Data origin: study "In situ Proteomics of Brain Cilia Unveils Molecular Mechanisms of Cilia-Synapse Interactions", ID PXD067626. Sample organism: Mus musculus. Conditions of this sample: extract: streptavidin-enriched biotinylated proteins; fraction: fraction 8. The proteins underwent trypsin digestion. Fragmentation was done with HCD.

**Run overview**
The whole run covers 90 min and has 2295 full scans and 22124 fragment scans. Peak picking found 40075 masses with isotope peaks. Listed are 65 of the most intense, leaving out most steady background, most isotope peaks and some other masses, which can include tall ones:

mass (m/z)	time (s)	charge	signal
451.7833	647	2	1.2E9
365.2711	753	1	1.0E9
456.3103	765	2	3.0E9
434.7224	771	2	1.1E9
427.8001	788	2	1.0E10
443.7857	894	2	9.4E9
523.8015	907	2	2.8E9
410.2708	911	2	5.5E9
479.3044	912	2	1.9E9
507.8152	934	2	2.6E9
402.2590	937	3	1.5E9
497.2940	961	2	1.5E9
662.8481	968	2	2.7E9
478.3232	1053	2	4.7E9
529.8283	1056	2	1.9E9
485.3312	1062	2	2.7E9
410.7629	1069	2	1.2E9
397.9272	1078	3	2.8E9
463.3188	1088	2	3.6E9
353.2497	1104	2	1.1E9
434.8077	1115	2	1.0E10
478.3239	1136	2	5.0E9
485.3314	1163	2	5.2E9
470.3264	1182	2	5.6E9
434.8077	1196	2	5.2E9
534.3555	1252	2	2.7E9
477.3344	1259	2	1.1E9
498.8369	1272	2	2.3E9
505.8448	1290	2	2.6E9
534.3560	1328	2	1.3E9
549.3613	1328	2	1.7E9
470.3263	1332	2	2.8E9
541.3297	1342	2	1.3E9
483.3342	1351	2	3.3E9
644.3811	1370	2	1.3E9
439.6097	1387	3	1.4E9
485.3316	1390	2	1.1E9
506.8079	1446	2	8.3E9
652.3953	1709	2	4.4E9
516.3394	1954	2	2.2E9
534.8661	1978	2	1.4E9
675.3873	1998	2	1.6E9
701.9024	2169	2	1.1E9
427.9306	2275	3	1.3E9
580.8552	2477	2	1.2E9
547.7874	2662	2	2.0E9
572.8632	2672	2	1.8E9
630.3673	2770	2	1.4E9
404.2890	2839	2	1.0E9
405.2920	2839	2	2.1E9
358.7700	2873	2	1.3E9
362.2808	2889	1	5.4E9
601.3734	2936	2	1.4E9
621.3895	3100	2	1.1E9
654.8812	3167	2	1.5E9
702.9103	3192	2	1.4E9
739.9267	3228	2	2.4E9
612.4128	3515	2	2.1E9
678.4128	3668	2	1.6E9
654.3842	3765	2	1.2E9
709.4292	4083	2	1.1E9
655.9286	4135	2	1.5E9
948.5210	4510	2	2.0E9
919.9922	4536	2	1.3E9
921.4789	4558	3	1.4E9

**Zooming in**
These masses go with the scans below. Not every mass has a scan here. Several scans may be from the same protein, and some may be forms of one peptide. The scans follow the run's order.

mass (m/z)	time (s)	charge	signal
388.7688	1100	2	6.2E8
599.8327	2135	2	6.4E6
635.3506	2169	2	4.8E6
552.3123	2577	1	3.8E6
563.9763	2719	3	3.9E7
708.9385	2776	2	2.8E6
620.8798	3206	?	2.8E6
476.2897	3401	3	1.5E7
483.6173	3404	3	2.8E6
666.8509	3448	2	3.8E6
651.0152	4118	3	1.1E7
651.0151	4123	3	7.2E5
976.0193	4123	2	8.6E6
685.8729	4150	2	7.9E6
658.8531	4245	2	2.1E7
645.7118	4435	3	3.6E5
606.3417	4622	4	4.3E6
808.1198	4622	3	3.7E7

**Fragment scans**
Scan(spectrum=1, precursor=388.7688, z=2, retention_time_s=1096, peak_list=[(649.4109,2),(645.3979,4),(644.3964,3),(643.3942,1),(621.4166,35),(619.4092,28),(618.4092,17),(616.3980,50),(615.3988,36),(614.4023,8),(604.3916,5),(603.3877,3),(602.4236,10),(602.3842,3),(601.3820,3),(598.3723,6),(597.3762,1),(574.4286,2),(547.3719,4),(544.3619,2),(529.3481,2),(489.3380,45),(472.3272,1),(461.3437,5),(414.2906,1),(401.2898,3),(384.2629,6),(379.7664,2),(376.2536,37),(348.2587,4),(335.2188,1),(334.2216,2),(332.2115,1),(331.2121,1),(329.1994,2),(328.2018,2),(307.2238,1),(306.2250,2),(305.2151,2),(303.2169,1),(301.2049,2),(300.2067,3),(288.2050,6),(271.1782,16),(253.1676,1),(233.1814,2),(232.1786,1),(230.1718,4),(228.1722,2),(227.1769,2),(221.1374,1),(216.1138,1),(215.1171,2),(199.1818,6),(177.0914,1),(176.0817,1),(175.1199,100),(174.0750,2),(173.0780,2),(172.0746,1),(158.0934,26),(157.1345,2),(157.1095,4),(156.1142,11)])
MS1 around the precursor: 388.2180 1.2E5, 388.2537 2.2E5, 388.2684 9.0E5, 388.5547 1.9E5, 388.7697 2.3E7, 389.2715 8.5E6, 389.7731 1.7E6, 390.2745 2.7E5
Top hit: unassigned

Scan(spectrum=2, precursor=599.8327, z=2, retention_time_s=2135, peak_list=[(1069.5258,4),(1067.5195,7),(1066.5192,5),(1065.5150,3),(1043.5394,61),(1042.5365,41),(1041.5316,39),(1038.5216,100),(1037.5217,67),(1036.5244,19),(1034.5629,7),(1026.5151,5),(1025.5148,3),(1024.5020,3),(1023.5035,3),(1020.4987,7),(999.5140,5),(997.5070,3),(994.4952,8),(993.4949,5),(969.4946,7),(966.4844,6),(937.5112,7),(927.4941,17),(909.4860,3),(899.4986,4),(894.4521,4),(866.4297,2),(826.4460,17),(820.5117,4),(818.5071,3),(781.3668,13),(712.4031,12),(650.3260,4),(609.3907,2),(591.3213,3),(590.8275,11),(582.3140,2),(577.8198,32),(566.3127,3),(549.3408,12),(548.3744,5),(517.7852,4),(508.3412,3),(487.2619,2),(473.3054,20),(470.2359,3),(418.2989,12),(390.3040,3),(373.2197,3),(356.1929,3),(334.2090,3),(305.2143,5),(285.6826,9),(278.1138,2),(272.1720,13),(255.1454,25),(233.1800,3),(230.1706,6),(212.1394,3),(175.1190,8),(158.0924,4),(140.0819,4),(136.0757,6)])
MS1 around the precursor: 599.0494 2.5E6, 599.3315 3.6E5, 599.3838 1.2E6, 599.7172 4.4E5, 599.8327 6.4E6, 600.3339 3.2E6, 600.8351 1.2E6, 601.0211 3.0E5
Top hit: (tmtpro)-LMYNTPR
Posterior probability: 99%
From: cAMP-dependent protein kinase type II-beta regulatory subunit (Prkar2b, P31324) (or a close relative)
Peaks accounted for: imm Y 136.0757, y1-NH3 158.0924, y1 175.1190, y2-NH3 255.1454, y2 272.1720, whole tag 305.2143, y3-NH3 356.1929, y3 373.2197, a1 390.3040, b1 418.2989, y4-NH3 470.2359, y4 487.2619, b2 549.3408, parent-H2O 2+ 590.8275, parent-NH3 2+ 591.3213, y5 650.3260, b3 712.4031, y6 781.3668, b4 826.4460, a5 899.4986, b5-H2O 909.4860, b5 927.4941

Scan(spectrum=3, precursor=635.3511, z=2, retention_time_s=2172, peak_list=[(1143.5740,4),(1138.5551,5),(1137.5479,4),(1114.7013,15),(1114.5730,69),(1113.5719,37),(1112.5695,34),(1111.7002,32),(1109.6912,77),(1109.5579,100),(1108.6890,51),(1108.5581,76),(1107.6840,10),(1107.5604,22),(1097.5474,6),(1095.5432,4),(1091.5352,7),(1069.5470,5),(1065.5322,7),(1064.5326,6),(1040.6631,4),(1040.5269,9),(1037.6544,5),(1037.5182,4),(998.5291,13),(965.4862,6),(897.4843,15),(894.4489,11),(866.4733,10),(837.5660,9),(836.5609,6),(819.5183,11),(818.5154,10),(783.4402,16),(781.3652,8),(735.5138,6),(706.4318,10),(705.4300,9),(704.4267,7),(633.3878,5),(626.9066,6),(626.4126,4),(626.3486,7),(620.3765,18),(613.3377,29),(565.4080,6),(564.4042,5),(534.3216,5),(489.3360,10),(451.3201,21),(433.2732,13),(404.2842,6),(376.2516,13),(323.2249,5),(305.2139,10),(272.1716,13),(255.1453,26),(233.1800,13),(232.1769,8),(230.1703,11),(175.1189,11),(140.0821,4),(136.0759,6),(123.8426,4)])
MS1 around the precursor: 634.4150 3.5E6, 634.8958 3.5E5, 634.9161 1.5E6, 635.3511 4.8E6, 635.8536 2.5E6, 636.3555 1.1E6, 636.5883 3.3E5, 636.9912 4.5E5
Compared with scan 2, this peptide measures about 71.04 Da heavier. Recurring here: scan 2's y1, y2 and y6. Moved by the same mass: scan 2's b1 to 489.3360 (b2 here), b2 to 620.3765 (b3 here), b3 to 783.4402 (b4 here), b4 to 897.4843 (b5 here), b5 to 998.5291 (b6 here).
Top hit: (tmtpro)-ALMYNTPR
Posterior probability: 99%
From: cAMP-dependent protein kinase type II-beta regulatory subunit (Prkar2b, P31324) (or a close relative)
Peaks accounted for: imm Y 136.0759, y1 175.1189, y2-NH3 255.1453, y2 272.1716, whole tag 305.2139, b1 376.2516, b2 489.3360, b3 620.3765, parent-H2O 2+ 626.3486, y6 781.3652, b4 783.4402, y7 894.4489, b5 897.4843, b6 998.5291

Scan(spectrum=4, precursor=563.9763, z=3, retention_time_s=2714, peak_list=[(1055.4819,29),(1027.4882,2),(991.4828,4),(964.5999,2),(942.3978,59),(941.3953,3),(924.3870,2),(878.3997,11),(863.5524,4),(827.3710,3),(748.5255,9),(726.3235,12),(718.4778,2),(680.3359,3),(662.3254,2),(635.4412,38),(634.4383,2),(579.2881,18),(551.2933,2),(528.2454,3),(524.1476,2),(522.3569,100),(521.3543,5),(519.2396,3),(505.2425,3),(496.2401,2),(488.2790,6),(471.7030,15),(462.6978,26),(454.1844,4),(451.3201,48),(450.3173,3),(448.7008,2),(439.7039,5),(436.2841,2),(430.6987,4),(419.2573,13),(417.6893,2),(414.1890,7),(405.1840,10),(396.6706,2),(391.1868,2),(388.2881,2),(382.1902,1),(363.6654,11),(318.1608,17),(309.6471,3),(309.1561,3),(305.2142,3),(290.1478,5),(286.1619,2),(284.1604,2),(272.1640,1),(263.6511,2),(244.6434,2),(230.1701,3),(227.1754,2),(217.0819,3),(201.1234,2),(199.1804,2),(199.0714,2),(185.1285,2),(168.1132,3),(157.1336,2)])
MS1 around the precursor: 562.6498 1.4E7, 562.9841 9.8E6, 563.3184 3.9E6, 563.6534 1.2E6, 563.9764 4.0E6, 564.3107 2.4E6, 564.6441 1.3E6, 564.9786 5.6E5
Top hit: (tmtpro)-NC(cam)M(ox)TDLLAK(tmtpro)
Posterior probability: 99%
From: Receptor expression-enhancing protein 5 (Reep5, Q60870)
Peaks accounted for: LA-CO internal 157.1336, LA internal 185.1285, TD-H2O internal 199.0714, LL-CO internal 199.1804, TD internal 217.0819, LL internal 227.1754, whole tag 305.2142, b1 419.2573, y1 451.3201, y2 522.3569, C(cam)M(ox)TD internal 524.1476, a2 551.2933, b2 579.2881, y3 635.4412, b3-CH4SO 662.3254, b3 726.3235, y4 748.5255, b4 827.3710, y5 863.5524, b5-CH4SO 878.3997, b5-H2O 924.3870, b5 942.3978, y6 964.5999, b6-CH4SO 991.4828, a6 1027.4882, b6 1055.4819

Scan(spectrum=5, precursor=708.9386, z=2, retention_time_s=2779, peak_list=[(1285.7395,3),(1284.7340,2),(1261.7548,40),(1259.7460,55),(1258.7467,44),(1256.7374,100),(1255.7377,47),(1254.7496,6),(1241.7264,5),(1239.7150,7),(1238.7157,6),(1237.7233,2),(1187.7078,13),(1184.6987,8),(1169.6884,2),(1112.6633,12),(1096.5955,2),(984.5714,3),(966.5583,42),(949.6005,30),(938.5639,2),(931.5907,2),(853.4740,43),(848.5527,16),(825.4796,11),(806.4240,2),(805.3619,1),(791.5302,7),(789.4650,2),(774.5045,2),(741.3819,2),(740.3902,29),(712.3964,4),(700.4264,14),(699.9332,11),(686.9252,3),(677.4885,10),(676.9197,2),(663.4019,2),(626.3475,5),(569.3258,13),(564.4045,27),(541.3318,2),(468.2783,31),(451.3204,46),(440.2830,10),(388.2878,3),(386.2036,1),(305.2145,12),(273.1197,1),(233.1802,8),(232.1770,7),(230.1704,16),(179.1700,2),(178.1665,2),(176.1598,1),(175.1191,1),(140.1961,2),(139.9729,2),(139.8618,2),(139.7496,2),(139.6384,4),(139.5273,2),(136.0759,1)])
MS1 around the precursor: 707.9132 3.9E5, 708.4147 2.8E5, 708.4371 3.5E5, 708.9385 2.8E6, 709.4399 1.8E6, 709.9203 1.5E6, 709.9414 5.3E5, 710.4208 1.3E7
Top hit: (tmtpro)-YTGNIIK(tmtpro)
Posterior probability: 99%
From: Serine palmitoyltransferase 2 (Sptlc2, P97363)
Peaks accounted for: imm Y 136.0759, TGN internal 273.1197, whole tag 305.2145, TGNI internal 386.2036, a1 440.2830, y1 451.3204, b1 468.2783, a2 541.3318, y2 564.4045, b2 569.3258, b3 626.3475, y3 677.4885, parent-H2O 2+ 699.9332, parent-NH3 2+ 700.4264, a4 712.3964, b4 740.3902, y4-NH3 774.5045, y4 791.5302, a5 825.4796, y5 848.5527, b5 853.4740, y6-H2O 931.5907, a6 938.5639, y6 949.6005, b6 966.5583

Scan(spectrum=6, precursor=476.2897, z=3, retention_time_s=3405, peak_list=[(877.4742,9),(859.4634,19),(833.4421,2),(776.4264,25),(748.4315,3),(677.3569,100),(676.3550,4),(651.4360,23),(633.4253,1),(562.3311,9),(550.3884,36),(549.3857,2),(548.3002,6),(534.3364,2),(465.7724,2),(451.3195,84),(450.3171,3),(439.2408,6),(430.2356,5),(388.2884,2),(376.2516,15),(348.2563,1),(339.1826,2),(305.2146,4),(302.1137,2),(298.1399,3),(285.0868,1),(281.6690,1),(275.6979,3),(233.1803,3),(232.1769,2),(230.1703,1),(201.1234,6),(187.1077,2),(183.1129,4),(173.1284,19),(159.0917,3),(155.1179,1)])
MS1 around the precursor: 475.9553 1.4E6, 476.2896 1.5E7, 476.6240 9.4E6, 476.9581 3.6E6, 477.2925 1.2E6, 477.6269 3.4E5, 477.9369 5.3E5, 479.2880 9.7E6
Top hit: (tmtpro)-AWDVTVK(tmtpro)
Posterior probability: 99%
From: Glycogen phosphorylase, muscle form (Pygm, Q9WUB3)
Peaks accounted for: imm W 159.0917, VT-CO internal 173.1284, VT-H2O internal 183.1129, VT internal 201.1234, y2 2+ 275.6979, WD internal 302.1137, whole tag 305.2146, a1 348.2563, b1 376.2516, y1 451.3195, a2 534.3364, y2 550.3884, b2 562.3311, y3-H2O 633.4253, y3 651.4360, b3 677.3569, a4 748.4315, b4 776.4264, b5-H2O 859.4634, b5 877.4742

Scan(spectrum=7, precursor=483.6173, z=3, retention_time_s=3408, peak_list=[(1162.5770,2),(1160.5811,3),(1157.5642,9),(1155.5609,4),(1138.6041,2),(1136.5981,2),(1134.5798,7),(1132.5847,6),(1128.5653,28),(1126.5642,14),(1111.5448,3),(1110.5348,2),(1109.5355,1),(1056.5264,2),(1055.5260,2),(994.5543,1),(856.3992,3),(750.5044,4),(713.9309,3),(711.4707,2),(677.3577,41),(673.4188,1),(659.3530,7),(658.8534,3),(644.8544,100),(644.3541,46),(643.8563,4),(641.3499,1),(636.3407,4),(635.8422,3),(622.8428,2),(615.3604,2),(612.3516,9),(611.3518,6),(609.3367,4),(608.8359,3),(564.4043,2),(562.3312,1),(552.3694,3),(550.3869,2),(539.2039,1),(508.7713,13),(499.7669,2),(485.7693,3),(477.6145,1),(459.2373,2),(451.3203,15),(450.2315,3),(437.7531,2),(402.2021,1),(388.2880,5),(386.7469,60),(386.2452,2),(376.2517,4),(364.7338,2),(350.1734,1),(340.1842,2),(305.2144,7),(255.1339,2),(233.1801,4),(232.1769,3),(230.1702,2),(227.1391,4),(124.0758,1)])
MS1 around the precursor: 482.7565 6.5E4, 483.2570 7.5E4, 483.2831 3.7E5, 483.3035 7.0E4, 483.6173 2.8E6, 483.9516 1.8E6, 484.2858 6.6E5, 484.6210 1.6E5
Top hit: unidentified

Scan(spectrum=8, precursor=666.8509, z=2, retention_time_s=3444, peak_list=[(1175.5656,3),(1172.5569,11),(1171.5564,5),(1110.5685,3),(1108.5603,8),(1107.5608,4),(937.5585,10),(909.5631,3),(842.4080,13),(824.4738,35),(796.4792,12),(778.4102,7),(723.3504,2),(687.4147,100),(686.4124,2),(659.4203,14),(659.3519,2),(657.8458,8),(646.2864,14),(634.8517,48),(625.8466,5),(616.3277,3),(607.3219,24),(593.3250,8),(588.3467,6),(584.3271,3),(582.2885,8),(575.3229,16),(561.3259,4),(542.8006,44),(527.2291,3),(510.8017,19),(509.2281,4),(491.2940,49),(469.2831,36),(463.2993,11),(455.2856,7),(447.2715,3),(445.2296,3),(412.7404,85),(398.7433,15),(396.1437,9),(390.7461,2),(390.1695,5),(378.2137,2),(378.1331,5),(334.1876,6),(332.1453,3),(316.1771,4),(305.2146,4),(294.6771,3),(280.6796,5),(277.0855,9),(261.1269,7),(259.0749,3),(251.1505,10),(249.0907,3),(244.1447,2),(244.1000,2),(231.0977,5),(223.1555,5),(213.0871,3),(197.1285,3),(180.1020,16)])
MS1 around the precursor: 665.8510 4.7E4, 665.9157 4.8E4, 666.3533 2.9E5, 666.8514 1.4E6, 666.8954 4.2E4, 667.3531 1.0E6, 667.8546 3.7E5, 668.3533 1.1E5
Top hit: (tmtpro)-WPVHLM(ox)ET
Posterior probability: 99%
From: Glycogen phosphorylase, muscle form (Pygm, Q9WUB3)
Peaks accounted for: PV internal 197.1285, HL-CO internal 223.1555, y2-H2O 231.0977, M(ox)E-CO internal 249.0907, HL internal 251.1505, M(ox)E-H2O internal 259.0749, LM(ox) internal 261.1269, M(ox)E internal 277.0855, whole tag 305.2146, y3-CH4SO 332.1453, PVH internal 334.1876, y3-H2O 378.1331, LM(ox)E internal 390.1695, y3 396.1437, b4 2+ 412.7404, y4-CH4SO 445.2296, PVHL internal 447.2715, a1 463.2993, b5 2+ 469.2831, b1 491.2940, y4 509.2281, HLM(ox)E internal 527.2291, b6 2+ 542.8006, y5-CH4SO 582.2885, b2 588.3467, b7 2+ 607.3219, parent-CH4SO 2+ 634.8517, y5 646.2864, parent-H2O 2+ 657.8458, a3 659.4203, b3 687.4147, PVHLM(ox)E internal 723.3504, y7-CH4SO 778.4102, a4 796.4792, b4 824.4738, y7 842.4080, a5 909.5631, b5 937.5585

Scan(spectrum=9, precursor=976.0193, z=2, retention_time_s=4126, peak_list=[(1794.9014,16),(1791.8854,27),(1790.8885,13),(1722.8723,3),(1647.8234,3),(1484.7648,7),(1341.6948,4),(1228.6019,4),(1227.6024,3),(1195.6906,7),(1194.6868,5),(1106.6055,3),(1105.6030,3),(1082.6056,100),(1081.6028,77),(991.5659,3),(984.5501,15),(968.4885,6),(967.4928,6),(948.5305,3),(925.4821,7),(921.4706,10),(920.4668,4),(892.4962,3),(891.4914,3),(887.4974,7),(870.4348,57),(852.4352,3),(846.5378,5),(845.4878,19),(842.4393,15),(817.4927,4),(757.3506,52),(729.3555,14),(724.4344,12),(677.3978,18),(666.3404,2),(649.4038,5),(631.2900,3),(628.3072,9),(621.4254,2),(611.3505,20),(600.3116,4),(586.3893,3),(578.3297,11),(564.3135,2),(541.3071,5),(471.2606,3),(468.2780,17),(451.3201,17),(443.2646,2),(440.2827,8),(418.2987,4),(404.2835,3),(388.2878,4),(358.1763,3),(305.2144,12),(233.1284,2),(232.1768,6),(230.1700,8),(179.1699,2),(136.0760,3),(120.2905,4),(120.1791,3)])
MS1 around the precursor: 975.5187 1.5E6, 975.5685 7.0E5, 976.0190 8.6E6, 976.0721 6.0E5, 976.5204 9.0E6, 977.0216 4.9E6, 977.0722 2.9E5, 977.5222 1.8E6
Top hit: (tmtpro)-YC(cam)ELPPYLC(cam)K(tmtpro)
Posterior probability: 99%
From: Lysophospholipase D GDPD1 (Gdpd1, Q9CRY7)
Peaks accounted for: imm Y 136.0760, whole tag 305.2144, PPY internal 358.1763, a1 440.2827, y1 451.3201, b1 468.2780, LPPY internal 471.2606, y6 2+ 541.3071, a2 600.3116, y2 611.3505, b2 628.3072, PPYLC(cam) internal 631.2900, y3 724.4344, a3 729.3555, b3 757.3506, a4 842.4393, b4 870.4348, y4 887.4974, b5 967.4928, b5 isotope 968.4885, y5 984.5501, y6 1081.6028, y6 isotope 1082.6056, y7 1194.6868, y7 isotope 1195.6906, b7 1227.6024, b7 isotope 1228.6019

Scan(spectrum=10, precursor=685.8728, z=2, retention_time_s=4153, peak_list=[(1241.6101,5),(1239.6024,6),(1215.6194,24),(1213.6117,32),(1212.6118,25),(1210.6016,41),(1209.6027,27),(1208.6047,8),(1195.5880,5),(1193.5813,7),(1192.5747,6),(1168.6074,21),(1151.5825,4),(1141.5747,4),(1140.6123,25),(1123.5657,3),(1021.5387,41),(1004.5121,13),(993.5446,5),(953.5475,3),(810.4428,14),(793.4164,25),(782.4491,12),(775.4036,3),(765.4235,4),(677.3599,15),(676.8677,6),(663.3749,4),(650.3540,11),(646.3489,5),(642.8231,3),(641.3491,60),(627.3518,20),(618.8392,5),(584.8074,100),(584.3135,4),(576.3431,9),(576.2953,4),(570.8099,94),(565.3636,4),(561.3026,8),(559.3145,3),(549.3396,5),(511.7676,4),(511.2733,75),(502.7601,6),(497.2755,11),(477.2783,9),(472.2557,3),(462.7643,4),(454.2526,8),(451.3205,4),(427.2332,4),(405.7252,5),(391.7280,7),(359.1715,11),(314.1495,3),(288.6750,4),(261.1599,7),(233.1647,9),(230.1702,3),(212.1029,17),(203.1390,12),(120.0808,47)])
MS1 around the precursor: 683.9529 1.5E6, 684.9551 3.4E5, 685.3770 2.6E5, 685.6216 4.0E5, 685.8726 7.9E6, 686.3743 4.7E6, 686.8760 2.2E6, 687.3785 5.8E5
Top hit: (tmtpro)-RDSFPNFLA
Posterior probability: 99%
From: NADH dehydrogenase [ubiquinone] 1 beta subcomplex subunit 7 (Ndufb7, Q9CR61)
Peaks accounted for: imm F 120.0808, y2 203.1390, PN internal 212.1029, FL-CO internal 233.1647, FL internal 261.1599, FPN internal 359.1715, b4 2+ 405.7252, b5 2+ 454.2526, PNFL internal 472.2557, b6-NH3 2+ 502.7601, b6 2+ 511.2733, b2-NH3 559.3145, y5 561.3026, b7-NH3 2+ 576.2953, b2 576.3431, b7 2+ 584.8074, b8 2+ 641.3491, b3-NH3 646.3489, b3 663.3749, parent-H2O 2+ 676.8677, parent-NH3 2+ 677.3599, a4 782.4491, b4-NH3 793.4164, b4 810.4428, a6 993.5446, b6-NH3 1004.5121, b6 1021.5387, a7 1140.6123, b7-NH3 1151.5825, b7 1168.6074

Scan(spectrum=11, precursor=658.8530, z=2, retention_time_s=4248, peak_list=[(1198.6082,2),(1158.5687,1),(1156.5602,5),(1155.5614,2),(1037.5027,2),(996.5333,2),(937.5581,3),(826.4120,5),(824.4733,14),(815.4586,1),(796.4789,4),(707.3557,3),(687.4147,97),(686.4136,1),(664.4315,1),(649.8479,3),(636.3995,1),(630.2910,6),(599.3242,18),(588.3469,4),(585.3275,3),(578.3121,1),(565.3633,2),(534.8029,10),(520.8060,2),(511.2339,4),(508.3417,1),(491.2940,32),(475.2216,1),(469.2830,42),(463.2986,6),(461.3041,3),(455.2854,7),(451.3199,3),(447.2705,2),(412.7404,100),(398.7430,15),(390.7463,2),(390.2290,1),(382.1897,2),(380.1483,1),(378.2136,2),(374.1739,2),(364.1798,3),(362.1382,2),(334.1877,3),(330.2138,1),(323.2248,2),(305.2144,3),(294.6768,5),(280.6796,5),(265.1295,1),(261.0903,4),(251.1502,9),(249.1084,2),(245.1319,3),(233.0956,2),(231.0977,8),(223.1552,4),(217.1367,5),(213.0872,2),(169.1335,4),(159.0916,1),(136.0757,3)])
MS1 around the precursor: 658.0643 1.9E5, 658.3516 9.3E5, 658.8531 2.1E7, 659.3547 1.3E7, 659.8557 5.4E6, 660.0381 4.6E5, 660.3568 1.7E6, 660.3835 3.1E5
Relative to scan 8, this peptide measures about 16.00 Da lighter. Recurring here: that scan's b1, b2, b3, b4, b4 2+, b5 and b5 2+. Shifted by that mass, divided by the ion's charge: that scan's b6 2+ to 534.8029, b7 2+ to 599.3242, y3 to 380.1483, y5 to 630.2910, y7 to 826.4120.
Top hit: (tmtpro)-WPVHLMET
Posterior probability: 99%
From: Glycogen phosphorylase, muscle form (Pygm, Q9WUB3)
Peaks accounted for: imm W 159.0916, LM-CO internal 217.1367, HL-CO internal 223.1552, y2-H2O 231.0977, ME-CO internal 233.0956, LM internal 245.1319, y2 249.1084, HL internal 251.1502, ME internal 261.0903, whole tag 305.2144, PVH internal 334.1877, y3-H2O 362.1382, LME internal 374.1739, y3 380.1483, HLM internal 382.1897, b4 2+ 412.7404, PVHL internal 447.2705, a1 463.2986, b5 2+ 469.2830, y4-H2O 475.2216, b1 491.2940, HLME internal 511.2339, b6 2+ 534.8029, PVHLM internal 578.3121, b2 588.3469, b7 2+ 599.3242, y5 630.2910, parent-H2O 2+ 649.8479, b3 687.4147, PVHLME internal 707.3557, a4 796.4789, b4 824.4733, y7 826.4120, b5 937.5581

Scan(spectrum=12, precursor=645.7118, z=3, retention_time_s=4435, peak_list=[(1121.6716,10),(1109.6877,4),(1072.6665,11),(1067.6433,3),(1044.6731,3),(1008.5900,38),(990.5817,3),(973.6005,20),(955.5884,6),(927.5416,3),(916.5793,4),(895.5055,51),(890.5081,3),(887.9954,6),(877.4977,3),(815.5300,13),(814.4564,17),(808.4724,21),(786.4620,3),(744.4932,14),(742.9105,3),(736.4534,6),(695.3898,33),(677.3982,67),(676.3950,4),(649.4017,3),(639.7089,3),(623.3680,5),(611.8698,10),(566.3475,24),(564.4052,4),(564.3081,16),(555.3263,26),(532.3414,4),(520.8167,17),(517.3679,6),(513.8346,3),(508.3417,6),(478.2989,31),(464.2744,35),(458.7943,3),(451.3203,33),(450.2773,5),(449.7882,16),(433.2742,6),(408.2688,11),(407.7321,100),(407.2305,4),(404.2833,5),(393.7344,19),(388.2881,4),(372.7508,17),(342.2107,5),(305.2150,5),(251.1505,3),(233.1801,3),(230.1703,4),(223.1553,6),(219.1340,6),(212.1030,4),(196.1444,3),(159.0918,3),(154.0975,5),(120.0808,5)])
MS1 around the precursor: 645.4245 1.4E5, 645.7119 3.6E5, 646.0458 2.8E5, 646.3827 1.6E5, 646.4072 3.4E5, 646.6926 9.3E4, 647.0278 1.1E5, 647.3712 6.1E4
Top hit: (tmtpro)-QMLHILSLEDK(tmtpro)
Posterior probability: 99%
From: Phospholipid-transporting ATPase ABCA3 (Abca3, Q8R420)
Peaks accounted for: LH-CO internal 223.1553, LH internal 251.1505, whole tag 305.2150, b4 2+ 407.7321, b1 433.2742, y1 451.3203, b5 2+ 464.2744, b6 2+ 520.8167, b7-H2O 2+ 555.3263, b2 564.3081, y2 566.3475, b8-H2O 2+ 611.8698, parent-H2O 3+ 639.7089, a3 649.4017, b9-H2O 2+ 676.3950, b3 677.3982, y3 695.3898, b10 2+ 742.9105, a4 786.4620, y4 808.4724, b4 814.4564, y5-H2O 877.4977, y5 895.5055, b5 927.5416, y6-H2O 990.5817, y6 1008.5900, y7 1121.6716

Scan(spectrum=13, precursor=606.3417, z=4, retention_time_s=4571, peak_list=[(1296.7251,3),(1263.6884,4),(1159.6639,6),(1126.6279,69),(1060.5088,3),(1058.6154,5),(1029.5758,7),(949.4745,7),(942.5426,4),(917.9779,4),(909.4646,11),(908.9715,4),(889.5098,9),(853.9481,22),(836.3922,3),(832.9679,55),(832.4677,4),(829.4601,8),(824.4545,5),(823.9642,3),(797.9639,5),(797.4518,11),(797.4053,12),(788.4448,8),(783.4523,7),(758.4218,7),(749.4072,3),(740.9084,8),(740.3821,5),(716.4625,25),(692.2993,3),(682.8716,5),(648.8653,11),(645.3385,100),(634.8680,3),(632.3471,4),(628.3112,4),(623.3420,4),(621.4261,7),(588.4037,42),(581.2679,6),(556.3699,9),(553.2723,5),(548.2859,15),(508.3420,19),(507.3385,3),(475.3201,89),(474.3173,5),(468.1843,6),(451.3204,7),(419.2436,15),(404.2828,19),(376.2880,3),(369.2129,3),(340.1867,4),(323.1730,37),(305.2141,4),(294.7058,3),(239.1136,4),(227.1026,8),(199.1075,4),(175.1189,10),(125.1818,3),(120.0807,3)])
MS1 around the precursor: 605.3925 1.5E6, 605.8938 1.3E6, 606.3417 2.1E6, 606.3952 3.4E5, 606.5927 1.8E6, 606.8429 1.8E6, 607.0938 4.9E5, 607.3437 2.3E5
Top hit: (tmtpro)-VAIQLNDTHPSLAIPELMR
Posterior probability: 99%
From: Glycogen phosphorylase, muscle form (Pygm, Q9WUB3)
Peaks accounted for: y1 175.1189, PE-CO internal 199.1075, PE internal 227.1026, TH internal 239.1136, whole tag 305.2141, y5 2+ 323.1730, IPE internal 340.1867, PSLA internal 369.2129, a1 376.2880, b1 404.2828, y3 419.2436, NDTH internal 468.1843, b2 475.3201, y4 548.2859, b3 588.4037, y11-H2O 2+ 623.3420, y5-NH3 628.3112, y11 2+ 632.3471, y5 645.3385, b9 2+ 648.8653, y12 2+ 682.8716, b4 716.4625, y13 2+ 740.3821, b11 2+ 740.9084, y6 758.4218, b12-H2O 2+ 788.4448, y14 2+ 797.4053, b12 2+ 797.4518, b13-H2O 2+ 823.9642, b13-NH3 2+ 824.4545, y7 829.4601, b13 2+ 832.9679, y15 2+ 853.9481, b14 2+ 889.5098, y16-H2O 2+ 908.9715, y16-NH3 2+ 909.4646, y16 2+ 917.9779, y8 942.5426, y9 1029.5758, b7 1058.6154, y10 1126.6279, b8 1159.6639, y11 1263.6884, b9 1296.7251

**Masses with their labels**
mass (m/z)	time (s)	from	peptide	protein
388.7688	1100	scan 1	unknown	-
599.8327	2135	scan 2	(tmtpro)-LMYNTPR	Prkar2b (or a close relative)
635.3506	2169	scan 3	(tmtpro)-ALMYNTPR	Prkar2b (or a close relative)
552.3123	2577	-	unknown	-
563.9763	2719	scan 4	(tmtpro)-NC(cam)M(ox)TDLLAK(tmtpro)	Reep5
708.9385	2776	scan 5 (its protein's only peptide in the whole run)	(tmtpro)-YTGNIIK(tmtpro)	Sptlc2 (rests on one peptide)
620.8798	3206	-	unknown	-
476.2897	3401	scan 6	(tmtpro)-AWDVTVK(tmtpro)	Pygm
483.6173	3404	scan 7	unknown	-
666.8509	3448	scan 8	(tmtpro)-WPVHLM(ox)ET	Pygm
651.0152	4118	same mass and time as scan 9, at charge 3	(tmtpro)-YC(cam)ELPPYLC(cam)K(tmtpro)	Gdpd1
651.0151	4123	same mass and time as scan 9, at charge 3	(tmtpro)-YC(cam)ELPPYLC(cam)K(tmtpro)	Gdpd1
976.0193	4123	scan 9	(tmtpro)-YC(cam)ELPPYLC(cam)K(tmtpro)	Gdpd1
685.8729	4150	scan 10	(tmtpro)-RDSFPNFLA	Ndufb7
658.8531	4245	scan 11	(tmtpro)-WPVHLMET	Pygm
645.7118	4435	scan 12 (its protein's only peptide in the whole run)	(tmtpro)-QMLHILSLEDK(tmtpro)	Abca3 (rests on one peptide)
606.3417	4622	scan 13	(tmtpro)-VAIQLNDTHPSLAIPELMR	Pygm
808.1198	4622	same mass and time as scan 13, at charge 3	(tmtpro)-VAIQLNDTHPSLAIPELMR	Pygm

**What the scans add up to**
- Scans 2 and 3: 2 peptides of cAMP-dependent protein kinase type II-beta regulatory subunit (Prkar2b, P31324). These scans cover residues 223-230 of its 416 residues. Each could also come from a close relative.
- Scans 6, 8, 11 and 13: 3 peptides of Glycogen phosphorylase, muscle form (Pygm, Q9WUB3). These scans cover residues 334-352, 365-371 and 388-395 of its 842 residues.